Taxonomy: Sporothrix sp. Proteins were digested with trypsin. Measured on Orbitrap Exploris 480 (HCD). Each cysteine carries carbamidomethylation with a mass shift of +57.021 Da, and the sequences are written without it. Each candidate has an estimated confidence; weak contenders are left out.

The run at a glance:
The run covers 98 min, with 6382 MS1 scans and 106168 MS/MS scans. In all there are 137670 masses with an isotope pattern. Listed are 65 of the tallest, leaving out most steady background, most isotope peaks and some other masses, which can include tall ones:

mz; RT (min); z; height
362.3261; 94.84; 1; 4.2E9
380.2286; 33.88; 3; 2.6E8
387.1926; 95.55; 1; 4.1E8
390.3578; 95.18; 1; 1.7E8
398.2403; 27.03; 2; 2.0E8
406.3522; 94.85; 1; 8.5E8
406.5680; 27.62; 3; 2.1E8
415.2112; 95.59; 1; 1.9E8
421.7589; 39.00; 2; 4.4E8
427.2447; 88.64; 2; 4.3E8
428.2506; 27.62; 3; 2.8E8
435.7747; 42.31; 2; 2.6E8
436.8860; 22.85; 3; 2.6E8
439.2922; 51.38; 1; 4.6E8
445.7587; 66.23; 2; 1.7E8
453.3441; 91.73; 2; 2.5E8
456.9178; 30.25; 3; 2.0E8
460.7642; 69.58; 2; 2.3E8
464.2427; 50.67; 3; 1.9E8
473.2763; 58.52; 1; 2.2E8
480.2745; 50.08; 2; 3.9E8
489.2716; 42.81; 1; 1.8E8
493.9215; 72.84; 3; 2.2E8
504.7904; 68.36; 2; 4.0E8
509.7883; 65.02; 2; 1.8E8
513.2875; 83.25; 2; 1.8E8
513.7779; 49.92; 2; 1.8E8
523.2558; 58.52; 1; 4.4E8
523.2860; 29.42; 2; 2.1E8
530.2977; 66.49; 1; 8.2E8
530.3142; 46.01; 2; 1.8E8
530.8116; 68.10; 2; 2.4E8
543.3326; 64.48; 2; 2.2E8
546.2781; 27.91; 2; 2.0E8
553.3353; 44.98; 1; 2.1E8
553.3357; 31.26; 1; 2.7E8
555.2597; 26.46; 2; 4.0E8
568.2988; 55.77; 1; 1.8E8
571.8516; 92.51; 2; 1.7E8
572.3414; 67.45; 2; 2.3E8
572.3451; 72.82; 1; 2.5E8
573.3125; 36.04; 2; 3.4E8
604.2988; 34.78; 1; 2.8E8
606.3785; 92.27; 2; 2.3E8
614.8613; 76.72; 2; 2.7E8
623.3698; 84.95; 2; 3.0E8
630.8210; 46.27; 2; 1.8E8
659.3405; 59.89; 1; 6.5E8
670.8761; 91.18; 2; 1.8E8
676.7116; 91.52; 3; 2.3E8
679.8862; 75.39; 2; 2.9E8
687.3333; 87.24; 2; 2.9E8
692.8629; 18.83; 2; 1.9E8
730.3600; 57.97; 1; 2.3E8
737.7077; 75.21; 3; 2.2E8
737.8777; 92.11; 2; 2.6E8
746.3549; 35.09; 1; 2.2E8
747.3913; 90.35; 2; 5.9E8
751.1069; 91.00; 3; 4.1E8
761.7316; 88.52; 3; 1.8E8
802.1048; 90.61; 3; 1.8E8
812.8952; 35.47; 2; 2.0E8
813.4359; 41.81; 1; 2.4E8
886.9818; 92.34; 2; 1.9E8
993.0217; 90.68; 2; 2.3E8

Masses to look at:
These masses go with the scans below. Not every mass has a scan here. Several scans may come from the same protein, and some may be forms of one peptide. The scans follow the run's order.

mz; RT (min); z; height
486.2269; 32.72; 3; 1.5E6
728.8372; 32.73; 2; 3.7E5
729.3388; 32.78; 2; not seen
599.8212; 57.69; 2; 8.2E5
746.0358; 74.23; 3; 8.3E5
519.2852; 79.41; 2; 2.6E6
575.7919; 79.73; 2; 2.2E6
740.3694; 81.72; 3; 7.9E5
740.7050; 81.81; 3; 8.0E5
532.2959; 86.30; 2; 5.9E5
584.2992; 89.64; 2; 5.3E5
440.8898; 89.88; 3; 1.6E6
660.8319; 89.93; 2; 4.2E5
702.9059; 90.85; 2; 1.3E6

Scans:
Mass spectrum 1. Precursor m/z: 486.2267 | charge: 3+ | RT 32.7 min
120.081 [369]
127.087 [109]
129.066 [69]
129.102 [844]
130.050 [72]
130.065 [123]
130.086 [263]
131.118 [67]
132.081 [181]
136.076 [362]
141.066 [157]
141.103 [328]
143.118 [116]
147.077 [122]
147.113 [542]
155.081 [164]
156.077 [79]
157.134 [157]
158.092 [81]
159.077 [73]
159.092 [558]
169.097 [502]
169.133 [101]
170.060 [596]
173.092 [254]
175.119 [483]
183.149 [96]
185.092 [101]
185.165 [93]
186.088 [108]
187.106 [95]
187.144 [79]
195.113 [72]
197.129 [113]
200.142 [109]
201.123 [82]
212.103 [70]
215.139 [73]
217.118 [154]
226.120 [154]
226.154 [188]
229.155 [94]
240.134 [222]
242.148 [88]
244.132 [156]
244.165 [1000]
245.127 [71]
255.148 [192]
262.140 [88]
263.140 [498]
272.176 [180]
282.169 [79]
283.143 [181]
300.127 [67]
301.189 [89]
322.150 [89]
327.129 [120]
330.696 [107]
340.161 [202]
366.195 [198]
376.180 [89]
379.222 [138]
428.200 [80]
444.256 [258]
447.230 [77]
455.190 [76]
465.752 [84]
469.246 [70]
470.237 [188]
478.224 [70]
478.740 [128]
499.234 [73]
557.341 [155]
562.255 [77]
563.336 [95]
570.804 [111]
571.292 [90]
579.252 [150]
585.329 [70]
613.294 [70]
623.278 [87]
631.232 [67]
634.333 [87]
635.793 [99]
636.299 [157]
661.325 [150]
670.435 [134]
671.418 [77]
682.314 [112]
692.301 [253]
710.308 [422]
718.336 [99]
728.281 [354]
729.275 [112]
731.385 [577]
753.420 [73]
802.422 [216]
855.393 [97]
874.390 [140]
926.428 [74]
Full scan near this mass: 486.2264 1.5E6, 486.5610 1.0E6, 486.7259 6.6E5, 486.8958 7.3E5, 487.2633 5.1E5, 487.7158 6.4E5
ID: WLCAAHNEVNDK (90%)
Peaks accounted for:
mz,ion
147.113,y1+
262.140,y2+
376.180,y3+
718.336,y6+
855.393,y7+
428.200,y7++
926.428,y8+
499.234,y9++
579.252,y10++
635.793,y11++
129.102,y1-H2O+
130.086,y1-NH3+
244.132,y2-H2O+
272.176,a2+
159.092,immonium W

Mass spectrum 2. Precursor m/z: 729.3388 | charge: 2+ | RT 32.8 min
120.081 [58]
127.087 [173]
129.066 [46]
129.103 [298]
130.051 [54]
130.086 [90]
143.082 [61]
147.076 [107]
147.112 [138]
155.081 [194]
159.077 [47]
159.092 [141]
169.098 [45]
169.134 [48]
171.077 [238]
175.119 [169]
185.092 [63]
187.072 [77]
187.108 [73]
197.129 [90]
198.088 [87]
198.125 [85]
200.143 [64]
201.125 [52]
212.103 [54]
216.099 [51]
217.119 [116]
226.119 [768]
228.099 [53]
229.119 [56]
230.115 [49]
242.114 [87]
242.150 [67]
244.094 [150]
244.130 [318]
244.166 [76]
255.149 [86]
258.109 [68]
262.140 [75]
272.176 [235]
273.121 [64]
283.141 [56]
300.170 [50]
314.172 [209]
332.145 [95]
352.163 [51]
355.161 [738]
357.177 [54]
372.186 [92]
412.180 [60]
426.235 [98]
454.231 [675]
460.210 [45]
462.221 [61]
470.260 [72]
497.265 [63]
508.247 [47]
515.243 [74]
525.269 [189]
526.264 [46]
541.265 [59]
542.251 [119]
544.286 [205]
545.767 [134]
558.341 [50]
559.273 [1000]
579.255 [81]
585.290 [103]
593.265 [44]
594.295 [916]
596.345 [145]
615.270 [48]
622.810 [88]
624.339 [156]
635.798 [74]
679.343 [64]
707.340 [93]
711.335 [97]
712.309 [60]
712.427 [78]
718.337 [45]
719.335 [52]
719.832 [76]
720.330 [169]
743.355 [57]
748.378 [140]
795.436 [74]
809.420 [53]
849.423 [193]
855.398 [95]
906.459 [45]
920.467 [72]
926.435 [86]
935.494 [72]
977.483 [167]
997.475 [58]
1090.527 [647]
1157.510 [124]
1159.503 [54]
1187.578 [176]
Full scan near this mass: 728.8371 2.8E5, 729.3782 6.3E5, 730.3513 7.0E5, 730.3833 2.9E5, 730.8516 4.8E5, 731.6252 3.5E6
ID: WLCAAHNEVNDK isolated at M+1 (90%)
Peaks accounted for:
mz,ion
147.112,y1+
262.140,y2+
718.337,y6+
855.398,y7+
926.435,y8+
997.475,y9+
1157.510,y10+
579.255,y10++
635.798,y11++
300.170,b2+
129.103,y1-H2O+
130.086,y1-NH3+
244.130,y2-H2O+
272.176,a2+
719.832,precursor-H2O++
720.330,precursor-NH3++
159.092,immonium W
719.335,y6+ 13C

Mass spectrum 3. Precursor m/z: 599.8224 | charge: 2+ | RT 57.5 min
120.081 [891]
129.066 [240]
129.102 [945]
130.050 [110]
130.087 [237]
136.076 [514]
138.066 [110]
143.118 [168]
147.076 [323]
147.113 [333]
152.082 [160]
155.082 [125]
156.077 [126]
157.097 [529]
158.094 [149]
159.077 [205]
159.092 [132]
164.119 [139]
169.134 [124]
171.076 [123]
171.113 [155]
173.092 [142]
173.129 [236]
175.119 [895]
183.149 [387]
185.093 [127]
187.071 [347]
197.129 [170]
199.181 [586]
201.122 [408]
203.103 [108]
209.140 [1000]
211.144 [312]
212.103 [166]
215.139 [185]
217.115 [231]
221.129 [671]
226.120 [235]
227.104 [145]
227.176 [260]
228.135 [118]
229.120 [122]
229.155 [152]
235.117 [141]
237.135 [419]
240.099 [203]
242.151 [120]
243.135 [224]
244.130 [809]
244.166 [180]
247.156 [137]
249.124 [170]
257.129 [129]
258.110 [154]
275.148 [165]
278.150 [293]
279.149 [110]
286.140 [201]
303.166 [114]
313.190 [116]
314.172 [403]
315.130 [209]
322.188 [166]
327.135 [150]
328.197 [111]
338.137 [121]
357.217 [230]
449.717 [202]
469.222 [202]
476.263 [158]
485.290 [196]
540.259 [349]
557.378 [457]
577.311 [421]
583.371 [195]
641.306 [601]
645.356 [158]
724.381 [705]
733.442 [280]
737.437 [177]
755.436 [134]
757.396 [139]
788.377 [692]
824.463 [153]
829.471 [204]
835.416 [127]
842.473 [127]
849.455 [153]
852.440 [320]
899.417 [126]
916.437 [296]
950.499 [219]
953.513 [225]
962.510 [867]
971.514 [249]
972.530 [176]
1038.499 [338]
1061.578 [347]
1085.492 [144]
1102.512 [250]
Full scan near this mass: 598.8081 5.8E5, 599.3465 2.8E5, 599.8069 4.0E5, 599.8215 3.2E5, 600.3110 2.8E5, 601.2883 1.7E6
ID: HVNDALFNLR (55%)
Peaks accounted for:
mz,ion
175.119,y1+
733.442,y6+
962.510,y8+
1061.578,y9+
237.135,b2+
158.094,y1-NH3+
209.140,a2+
120.081,immonium F

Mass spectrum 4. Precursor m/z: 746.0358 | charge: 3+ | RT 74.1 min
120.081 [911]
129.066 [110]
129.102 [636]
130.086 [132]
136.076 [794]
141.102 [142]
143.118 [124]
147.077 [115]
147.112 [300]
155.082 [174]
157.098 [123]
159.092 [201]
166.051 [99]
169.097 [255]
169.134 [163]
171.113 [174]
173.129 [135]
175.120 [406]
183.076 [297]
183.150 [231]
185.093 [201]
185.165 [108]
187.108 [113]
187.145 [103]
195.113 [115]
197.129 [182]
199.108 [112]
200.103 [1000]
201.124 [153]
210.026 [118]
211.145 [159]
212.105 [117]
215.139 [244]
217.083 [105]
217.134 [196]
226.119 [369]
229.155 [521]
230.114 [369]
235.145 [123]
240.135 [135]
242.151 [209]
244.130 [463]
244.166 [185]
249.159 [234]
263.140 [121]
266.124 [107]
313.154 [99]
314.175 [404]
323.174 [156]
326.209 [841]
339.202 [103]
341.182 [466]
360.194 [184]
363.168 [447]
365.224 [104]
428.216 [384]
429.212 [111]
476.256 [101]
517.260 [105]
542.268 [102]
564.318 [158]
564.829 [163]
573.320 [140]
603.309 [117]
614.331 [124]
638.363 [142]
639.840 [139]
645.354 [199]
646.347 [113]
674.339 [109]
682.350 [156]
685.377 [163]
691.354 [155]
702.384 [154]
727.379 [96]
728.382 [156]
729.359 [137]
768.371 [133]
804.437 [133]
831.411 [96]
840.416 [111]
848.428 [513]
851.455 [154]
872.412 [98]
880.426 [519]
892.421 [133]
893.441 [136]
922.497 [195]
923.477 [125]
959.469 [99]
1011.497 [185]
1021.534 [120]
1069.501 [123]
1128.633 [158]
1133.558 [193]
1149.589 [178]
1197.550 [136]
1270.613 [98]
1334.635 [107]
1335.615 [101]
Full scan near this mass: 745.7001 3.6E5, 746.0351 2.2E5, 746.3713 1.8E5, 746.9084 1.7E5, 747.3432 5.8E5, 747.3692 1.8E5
ID: AQYIPQSLHQIYDEGM(ox)VAR isolated at M+1 (85%)
Peaks accounted for:
mz,ion
175.120,y1+
1069.501,y9+
1197.550,y10+
1334.635,y11+
880.426,y15++
200.103,b2+
363.168,b3+
476.256,b4+
872.412,b15++
614.331,y6-CH4SO+
729.359,y7-CH4SO+
892.421,y8-CH4SO+
1133.558,y10-CH4SO+
1270.613,y11-CH4SO+
848.428,y15-CH4SO++
183.076,b2-NH3+
136.076,immonium Y

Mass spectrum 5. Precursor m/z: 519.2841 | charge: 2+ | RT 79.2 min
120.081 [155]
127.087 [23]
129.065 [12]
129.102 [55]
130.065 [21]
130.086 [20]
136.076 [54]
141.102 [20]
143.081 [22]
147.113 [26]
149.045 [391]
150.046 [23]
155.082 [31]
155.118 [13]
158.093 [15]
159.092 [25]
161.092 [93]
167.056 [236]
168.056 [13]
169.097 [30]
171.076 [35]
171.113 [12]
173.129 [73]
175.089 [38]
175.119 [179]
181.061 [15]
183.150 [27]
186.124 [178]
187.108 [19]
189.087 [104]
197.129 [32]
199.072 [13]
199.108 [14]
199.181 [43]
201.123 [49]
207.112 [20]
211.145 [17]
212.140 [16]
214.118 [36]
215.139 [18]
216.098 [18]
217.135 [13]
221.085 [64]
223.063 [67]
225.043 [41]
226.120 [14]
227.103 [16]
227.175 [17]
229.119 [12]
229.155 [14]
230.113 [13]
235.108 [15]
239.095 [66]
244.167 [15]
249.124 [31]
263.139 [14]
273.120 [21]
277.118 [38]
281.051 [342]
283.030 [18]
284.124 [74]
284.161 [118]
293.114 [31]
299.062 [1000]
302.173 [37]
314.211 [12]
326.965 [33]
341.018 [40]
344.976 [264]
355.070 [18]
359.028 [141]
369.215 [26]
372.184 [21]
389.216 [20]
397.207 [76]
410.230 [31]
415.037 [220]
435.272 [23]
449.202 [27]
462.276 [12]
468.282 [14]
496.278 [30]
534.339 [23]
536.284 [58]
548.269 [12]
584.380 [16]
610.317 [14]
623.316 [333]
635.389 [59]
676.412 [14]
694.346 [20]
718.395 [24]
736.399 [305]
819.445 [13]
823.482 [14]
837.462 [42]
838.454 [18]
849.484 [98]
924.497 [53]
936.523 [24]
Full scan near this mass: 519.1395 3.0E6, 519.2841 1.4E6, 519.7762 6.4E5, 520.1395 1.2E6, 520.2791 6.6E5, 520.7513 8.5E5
ID: TSILSFVDR (99%)
Peaks accounted for:
mz,ion
175.119,y1+
389.216,y3+
536.284,y4+
623.316,y5+
736.399,y6+
849.484,y7+
936.523,y8+
189.087,b2+
302.173,b3+
158.093,y1-NH3+
273.120,y2-NH3+
372.184,y3-NH3+
718.395,y6-H2O+
171.076,b2-H2O+
284.161,b3-H2O+
161.092,a2+
449.202,int SFVD
120.081,immonium F

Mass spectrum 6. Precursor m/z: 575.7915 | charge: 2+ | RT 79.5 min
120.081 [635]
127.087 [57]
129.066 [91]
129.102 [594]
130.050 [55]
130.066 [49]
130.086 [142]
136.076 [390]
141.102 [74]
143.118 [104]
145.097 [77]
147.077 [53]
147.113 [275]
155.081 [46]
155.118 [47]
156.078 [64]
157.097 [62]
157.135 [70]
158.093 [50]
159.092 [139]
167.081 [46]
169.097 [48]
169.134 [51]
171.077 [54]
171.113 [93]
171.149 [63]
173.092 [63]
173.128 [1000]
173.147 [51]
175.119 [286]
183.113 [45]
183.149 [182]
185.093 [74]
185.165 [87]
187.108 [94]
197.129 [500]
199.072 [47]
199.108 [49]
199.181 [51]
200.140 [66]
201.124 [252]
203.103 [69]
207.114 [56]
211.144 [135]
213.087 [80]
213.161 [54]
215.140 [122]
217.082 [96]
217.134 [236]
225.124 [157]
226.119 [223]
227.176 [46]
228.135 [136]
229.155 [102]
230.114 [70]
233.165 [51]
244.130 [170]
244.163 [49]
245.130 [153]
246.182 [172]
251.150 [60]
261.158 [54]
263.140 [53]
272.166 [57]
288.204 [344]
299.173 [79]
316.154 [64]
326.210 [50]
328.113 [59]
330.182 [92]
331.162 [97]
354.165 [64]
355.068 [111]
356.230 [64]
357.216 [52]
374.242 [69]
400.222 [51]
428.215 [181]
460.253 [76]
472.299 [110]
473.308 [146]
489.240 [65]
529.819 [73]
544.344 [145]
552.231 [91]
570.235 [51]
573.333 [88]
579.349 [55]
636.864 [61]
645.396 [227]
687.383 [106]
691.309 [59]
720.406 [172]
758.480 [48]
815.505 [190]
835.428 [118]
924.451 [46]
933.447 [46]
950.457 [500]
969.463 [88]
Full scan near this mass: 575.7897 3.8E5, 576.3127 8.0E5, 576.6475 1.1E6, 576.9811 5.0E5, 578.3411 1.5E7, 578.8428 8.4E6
ID: TVDDFLGDLR (99%)
Peaks accounted for:
mz,ion
175.119,y1+
288.204,y2+
460.253,y4+
573.333,y5+
720.406,y6+
835.428,y7+
950.457,y8+
201.124,b2+
316.154,b3+
158.093,y1-NH3+
183.113,b2-H2O+
173.128,a2+
120.081,immonium F

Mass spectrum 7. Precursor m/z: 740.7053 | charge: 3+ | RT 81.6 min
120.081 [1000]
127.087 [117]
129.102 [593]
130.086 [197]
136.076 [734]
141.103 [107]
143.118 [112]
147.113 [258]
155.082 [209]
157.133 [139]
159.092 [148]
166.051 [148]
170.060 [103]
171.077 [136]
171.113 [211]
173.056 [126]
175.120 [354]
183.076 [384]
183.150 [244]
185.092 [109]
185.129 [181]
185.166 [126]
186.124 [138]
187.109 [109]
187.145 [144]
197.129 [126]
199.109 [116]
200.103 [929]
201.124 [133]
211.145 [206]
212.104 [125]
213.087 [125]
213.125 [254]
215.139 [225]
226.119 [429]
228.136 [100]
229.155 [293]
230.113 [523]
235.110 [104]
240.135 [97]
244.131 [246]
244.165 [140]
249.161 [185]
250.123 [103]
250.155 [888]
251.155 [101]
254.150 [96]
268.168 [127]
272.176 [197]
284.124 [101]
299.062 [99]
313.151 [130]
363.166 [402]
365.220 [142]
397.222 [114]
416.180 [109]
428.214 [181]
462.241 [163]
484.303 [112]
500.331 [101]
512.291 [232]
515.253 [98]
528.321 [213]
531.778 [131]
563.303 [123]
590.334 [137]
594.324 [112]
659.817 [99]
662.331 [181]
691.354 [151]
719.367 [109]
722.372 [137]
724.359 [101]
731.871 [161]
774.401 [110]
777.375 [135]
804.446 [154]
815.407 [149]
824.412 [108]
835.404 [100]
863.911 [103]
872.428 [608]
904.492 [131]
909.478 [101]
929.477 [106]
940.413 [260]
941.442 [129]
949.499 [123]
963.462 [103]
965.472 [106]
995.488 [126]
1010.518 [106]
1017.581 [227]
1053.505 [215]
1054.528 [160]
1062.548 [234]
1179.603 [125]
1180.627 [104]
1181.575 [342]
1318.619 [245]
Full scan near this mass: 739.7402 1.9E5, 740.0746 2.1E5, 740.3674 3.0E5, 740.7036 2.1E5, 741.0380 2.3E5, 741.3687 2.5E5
ID: AQYIPQSLHQIYDEGMVAR isolated at M+1 (99%)
Peaks accounted for:
mz,ion
175.120,y1+
662.331,y6+
940.413,y8+
1053.505,y9+
1181.575,y10+
1318.619,y11+
659.817,y11++
1010.518,y17++
200.103,b2+
363.166,b3+
872.428,b15++
183.076,b2-NH3+
835.404,b14-NH3++
863.911,b15-NH3++
313.151,int PQS
691.354,int PQSLHQ
136.076,immonium Y

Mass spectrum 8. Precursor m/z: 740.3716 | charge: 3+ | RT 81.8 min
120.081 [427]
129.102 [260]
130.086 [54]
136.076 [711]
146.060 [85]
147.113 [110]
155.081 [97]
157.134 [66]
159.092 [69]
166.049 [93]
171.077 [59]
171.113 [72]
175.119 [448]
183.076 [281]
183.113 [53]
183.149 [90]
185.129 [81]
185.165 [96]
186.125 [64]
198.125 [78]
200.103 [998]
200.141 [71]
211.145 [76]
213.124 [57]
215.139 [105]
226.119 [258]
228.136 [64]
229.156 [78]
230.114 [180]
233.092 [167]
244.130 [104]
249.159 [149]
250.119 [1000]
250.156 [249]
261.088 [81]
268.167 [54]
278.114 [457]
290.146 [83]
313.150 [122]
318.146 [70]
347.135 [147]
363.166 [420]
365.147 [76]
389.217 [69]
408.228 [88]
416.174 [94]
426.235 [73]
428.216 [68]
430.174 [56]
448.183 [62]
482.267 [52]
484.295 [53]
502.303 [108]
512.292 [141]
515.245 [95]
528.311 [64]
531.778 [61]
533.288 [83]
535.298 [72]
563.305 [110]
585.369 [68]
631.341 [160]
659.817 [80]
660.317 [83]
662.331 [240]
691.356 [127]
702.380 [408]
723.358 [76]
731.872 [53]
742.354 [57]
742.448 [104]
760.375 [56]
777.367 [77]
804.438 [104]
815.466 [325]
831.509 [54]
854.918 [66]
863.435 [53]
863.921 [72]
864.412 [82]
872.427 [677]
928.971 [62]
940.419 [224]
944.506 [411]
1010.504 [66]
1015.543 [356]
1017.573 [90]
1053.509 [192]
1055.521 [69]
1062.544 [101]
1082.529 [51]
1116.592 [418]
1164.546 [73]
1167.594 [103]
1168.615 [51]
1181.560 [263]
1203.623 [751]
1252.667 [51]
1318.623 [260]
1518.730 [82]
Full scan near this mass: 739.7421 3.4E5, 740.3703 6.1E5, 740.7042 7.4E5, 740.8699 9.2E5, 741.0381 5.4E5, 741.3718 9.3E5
ID: AQYIPQSLHQIYDEGMVAR (99%)
Peaks accounted for:
mz,ion
175.119,y1+
533.288,y5+
662.331,y6+
777.367,y7+
940.419,y8+
1053.509,y9+
1181.560,y10+
1318.623,y11+
659.817,y11++
1518.730,y13+
928.971,y16++
1010.504,y17++
200.103,b2+
363.166,b3+
872.427,b15++
1164.546,y10-NH3+
863.435,y15-H2O++
183.076,b2-NH3+
631.341,b11-H2O++
863.921,b15-NH3++
313.150,int PQS
426.235,int IPQS
691.356,int PQSLHQ
136.076,immonium Y
660.317,y11++ 13C

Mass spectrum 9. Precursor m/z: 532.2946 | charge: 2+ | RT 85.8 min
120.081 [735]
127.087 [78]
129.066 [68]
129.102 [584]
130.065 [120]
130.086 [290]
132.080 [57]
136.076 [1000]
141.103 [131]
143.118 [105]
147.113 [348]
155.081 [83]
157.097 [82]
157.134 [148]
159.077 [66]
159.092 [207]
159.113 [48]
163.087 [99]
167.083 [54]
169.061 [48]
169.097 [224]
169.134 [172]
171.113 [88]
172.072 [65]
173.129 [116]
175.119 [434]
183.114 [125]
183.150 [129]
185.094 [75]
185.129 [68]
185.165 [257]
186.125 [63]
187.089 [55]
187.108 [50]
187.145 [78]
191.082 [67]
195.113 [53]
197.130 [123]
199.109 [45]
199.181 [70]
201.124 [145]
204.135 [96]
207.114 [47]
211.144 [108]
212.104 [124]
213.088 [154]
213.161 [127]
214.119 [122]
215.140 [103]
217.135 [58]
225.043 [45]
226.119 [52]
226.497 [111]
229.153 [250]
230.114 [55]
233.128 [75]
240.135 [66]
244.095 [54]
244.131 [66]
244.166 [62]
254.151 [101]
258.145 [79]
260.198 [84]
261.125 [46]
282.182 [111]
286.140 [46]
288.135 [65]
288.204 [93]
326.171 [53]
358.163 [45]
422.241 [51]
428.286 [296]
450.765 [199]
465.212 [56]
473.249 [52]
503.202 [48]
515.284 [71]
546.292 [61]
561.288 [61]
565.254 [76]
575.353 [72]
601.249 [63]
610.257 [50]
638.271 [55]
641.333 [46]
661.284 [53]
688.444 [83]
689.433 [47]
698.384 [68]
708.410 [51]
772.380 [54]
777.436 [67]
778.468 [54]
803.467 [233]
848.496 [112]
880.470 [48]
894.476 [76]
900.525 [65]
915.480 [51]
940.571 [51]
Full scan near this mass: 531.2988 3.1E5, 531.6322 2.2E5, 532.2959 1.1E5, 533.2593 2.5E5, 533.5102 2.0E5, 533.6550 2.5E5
ID: YPDLFPALK (99%)
Peaks accounted for:
mz,ion
147.113,y1+
260.198,y2+
428.286,y4+
575.353,y5+
688.444,y6+
803.467,y7+
900.525,y8+
450.765,y8++
261.125,b2+
129.102,y1-H2O+
130.086,y1-NH3+
233.128,a2+
282.182,int PAL
326.171,int PDL
641.333,int PDLFPA
120.081,immonium F
136.076,immonium Y

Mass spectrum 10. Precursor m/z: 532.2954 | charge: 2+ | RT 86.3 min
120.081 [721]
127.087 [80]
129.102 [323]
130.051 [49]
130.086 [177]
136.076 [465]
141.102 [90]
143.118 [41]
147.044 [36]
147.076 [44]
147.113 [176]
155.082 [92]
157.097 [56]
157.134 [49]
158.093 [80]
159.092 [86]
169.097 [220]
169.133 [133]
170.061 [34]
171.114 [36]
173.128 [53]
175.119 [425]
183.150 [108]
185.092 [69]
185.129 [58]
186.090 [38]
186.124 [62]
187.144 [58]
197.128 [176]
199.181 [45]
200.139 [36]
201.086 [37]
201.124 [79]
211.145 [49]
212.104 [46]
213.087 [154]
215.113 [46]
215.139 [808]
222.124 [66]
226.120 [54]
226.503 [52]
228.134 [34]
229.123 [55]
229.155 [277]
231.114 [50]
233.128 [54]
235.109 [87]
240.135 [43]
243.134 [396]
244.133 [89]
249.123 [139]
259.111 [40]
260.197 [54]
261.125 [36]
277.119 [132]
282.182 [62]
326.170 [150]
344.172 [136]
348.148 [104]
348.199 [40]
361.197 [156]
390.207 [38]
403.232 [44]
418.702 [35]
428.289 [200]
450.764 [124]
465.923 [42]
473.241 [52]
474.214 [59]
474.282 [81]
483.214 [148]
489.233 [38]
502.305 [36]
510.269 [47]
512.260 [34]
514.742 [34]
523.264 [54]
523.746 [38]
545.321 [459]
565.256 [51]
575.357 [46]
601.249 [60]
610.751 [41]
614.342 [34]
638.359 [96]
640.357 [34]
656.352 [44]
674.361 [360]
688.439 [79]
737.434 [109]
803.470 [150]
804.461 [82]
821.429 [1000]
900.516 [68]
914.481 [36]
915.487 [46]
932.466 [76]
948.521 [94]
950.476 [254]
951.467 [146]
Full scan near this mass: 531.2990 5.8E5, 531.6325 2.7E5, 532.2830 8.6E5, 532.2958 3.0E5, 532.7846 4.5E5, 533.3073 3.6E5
Same precursor as scan 9. The peaks in common include that scan's y1+, y2+, y4+, y5+, y6+, y7+, y8+ and y8++.
ID: YPDLFPALK (99%)
Peaks accounted for:
mz,ion
147.113,y1+
260.197,y2+
428.289,y4+
575.357,y5+
688.439,y6+
803.470,y7+
900.516,y8+
450.764,y8++
261.125,b2+
489.233,b4+
129.102,y1-H2O+
130.086,y1-NH3+
233.128,a2+
120.081,immonium F
136.076,immonium Y
Likely also present: LEFEAIWR [z=2] - y1+ 175.119, b2+ 243.134, y2+ 361.197, y3+ 474.282, y4+ 545.321, y5+ 674.361, y6+ 821.429, y7+ 950.476

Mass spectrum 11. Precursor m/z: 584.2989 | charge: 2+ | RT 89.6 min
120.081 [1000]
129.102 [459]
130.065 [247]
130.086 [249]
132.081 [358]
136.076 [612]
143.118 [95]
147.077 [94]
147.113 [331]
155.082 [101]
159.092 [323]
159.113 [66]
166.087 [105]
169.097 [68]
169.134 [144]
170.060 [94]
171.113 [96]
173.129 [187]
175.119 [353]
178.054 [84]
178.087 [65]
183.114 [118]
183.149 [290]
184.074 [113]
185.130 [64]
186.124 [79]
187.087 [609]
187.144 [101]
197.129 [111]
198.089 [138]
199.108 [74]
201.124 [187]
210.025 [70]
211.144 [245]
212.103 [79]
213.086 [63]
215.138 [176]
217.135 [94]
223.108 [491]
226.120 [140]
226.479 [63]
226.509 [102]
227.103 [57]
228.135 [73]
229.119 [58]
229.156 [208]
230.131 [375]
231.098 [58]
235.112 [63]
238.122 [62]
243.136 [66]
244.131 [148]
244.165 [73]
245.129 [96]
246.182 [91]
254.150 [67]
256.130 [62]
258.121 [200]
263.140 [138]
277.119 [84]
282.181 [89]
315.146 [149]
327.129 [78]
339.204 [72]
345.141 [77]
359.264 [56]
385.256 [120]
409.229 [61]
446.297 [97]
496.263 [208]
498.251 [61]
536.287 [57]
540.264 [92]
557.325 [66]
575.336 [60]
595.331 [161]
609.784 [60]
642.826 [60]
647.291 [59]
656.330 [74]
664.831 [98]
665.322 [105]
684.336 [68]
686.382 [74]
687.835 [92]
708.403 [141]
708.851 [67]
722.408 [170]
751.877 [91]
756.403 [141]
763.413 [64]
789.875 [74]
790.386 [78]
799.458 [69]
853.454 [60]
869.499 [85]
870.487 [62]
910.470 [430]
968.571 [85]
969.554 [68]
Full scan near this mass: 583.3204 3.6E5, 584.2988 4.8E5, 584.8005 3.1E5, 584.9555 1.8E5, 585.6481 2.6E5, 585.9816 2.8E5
ID: AWGMFESIVK (99%)
Peaks accounted for:
mz,ion
147.113,y1+
246.182,y2+
359.264,y3+
446.297,y4+
575.336,y5+
722.408,y6+
853.454,y7+
910.470,y8+
258.121,b2+
315.146,b3+
129.102,y1-H2O+
130.086,y1-NH3+
229.156,y2-NH3+
557.325,y5-H2O+
540.264,y9-NH3++
230.131,a2+
120.081,immonium F
159.092,immonium W

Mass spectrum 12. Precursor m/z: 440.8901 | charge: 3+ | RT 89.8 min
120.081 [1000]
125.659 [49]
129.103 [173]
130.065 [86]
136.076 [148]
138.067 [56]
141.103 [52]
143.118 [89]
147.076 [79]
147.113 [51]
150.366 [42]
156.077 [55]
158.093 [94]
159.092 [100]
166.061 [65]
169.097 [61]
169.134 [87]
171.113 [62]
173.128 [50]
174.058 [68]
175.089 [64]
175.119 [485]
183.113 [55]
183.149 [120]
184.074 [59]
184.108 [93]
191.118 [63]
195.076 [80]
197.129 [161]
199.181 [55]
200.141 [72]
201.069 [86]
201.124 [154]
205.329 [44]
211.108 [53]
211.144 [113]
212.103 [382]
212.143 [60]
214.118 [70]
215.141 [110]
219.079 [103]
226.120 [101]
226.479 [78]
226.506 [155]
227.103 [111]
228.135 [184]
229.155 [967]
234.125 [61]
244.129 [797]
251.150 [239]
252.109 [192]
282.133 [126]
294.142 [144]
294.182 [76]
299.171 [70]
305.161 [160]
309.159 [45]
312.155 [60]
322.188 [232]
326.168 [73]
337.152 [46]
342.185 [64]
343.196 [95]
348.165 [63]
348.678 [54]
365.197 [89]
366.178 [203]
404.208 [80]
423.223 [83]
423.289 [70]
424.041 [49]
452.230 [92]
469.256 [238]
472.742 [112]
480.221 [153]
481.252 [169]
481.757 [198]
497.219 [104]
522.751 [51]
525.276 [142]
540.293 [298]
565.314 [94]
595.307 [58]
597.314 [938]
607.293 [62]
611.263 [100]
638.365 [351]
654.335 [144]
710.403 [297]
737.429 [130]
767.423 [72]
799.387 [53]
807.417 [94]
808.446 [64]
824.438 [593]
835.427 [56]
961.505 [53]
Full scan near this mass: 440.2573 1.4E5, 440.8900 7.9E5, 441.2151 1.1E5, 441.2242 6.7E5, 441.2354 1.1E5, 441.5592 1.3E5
ID: MDLHNIGAFFR (99%)
Peaks accounted for:
mz,ion
175.119,y1+
322.188,y2+
469.256,y3+
540.293,y4+
597.314,y5+
710.403,y6+
824.438,y7+
961.505,y8+
481.252,y8++
595.307,y10++
497.219,b4+
611.263,b5+
158.093,y1-NH3+
305.161,y2-NH3+
452.230,y3-NH3+
807.417,y7-NH3+
404.208,y7-NH3++
472.742,y8-NH3++
219.079,a2+
366.178,int DLH
480.221,int DLHN
120.081,immonium F
481.757,y8++ 13C

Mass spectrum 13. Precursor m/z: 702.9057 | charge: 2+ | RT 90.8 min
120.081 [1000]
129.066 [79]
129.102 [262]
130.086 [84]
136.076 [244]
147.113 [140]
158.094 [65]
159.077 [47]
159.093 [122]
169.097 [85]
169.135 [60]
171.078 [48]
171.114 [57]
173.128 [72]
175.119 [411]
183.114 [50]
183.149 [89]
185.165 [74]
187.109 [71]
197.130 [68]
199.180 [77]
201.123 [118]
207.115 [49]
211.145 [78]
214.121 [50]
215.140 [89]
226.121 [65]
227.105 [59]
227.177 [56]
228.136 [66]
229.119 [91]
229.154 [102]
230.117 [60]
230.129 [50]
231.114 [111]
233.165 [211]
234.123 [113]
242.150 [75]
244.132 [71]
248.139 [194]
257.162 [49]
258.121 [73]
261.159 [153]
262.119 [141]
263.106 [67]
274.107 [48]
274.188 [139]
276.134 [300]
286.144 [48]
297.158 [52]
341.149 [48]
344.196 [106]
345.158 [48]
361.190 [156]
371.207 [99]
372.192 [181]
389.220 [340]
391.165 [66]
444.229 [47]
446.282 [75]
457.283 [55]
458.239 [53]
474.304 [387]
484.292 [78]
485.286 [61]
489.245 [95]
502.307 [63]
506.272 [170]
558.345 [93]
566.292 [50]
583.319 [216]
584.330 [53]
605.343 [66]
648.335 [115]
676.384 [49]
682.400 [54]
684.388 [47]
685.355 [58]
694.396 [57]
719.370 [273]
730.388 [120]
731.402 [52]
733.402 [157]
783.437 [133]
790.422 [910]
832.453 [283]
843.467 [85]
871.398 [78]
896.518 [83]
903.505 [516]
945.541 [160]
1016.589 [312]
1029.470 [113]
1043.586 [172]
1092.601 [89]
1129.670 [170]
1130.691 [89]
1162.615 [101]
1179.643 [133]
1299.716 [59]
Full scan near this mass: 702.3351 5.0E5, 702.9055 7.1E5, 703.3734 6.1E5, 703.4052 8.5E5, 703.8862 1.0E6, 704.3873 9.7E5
ID: QFLLLGGAVPAYR (99%)
Peaks accounted for:
mz,ion
175.119,y1+
506.272,y4+
605.343,y5+
676.384,y6+
733.402,y7+
790.422,y8+
903.505,y9+
1016.589,y10+
1129.670,y11+
276.134,b2+
389.220,b3+
502.307,b4+
158.094,y1-NH3+
489.245,y4-NH3+
258.121,b2-H2O+
371.207,b3-H2O+
372.192,b3-NH3+
484.292,b4-H2O+
783.437,b8-NH3+
248.139,a2+
694.396,precursor-NH3++
129.066,int GA
169.097,int PA
169.135,int VP-CO
171.114,int LG
197.130,int VP
199.180,int LL-CO
227.177,int LL
228.136,int LGG
233.165,int FL-CO
261.159,int FL
120.081,immonium F
136.076,immonium Y

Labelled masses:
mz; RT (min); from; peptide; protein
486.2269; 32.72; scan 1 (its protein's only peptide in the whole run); WLCAAHNEVNDK; ERV1 (rests on one peptide)
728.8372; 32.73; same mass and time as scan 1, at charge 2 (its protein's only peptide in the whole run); WLCAAHNEVNDK; ERV1 (rests on one peptide)
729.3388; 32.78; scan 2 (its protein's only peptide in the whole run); WLCAAHNEVNDK isolated at M+1; ERV1 (rests on one peptide)
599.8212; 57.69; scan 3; HVNDALFNLR (uncertain); Metalloendopeptidase (A0ABP0CD61), if the peptide is right
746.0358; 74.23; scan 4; AQYIPQSLHQIYDEGM(ox)VAR isolated at M+1; rio1
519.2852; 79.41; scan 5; TSILSFVDR; rio1
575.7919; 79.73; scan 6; TVDDFLGDLR; Metalloendopeptidase (A0ABP0CD61)
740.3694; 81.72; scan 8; AQYIPQSLHQIYDEGMVAR; rio1
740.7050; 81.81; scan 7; AQYIPQSLHQIYDEGMVAR isolated at M+1; rio1
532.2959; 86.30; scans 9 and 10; YPDLFPALK; Metalloendopeptidase (A0ABP0CD61)
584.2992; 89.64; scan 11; AWGMFESIVK; alpha-1,2-Mannosidase (A0ABP0C3E0)
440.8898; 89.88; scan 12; MDLHNIGAFFR; rio1
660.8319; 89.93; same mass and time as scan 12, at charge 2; MDLHNIGAFFR; rio1
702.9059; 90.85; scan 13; QFLLLGGAVPAYR; alpha-1,2-Mannosidase (A0ABP0C3E0)

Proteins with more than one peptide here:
- Scans 4, 5, 7, 8 and 12: 3 peptides of Serine/threonine-protein kinase RIO1 (rio1, A0ABP0CAA1, Sporothrix eucalyptigena). These scans cover residues 109-117, 264-274 and 348-366 of its 482 residues.
- Scans 6, 9 and 10: 2 peptides of Metalloendopeptidase (PRD1_1, A0ABP0CD61, Sporothrix eucalyptigena). These scans cover residues 468-476 and 536-545 of its 952 residues. Scan 3 may belong here too.
- Scans 11 and 13: 2 peptides of alpha-1,2-Mannosidase (SEUCBS140593_006257, A0ABP0C3E0, Sporothrix eucalyptigena). These scans cover residues 340-352 and 543-552 of its 618 residues.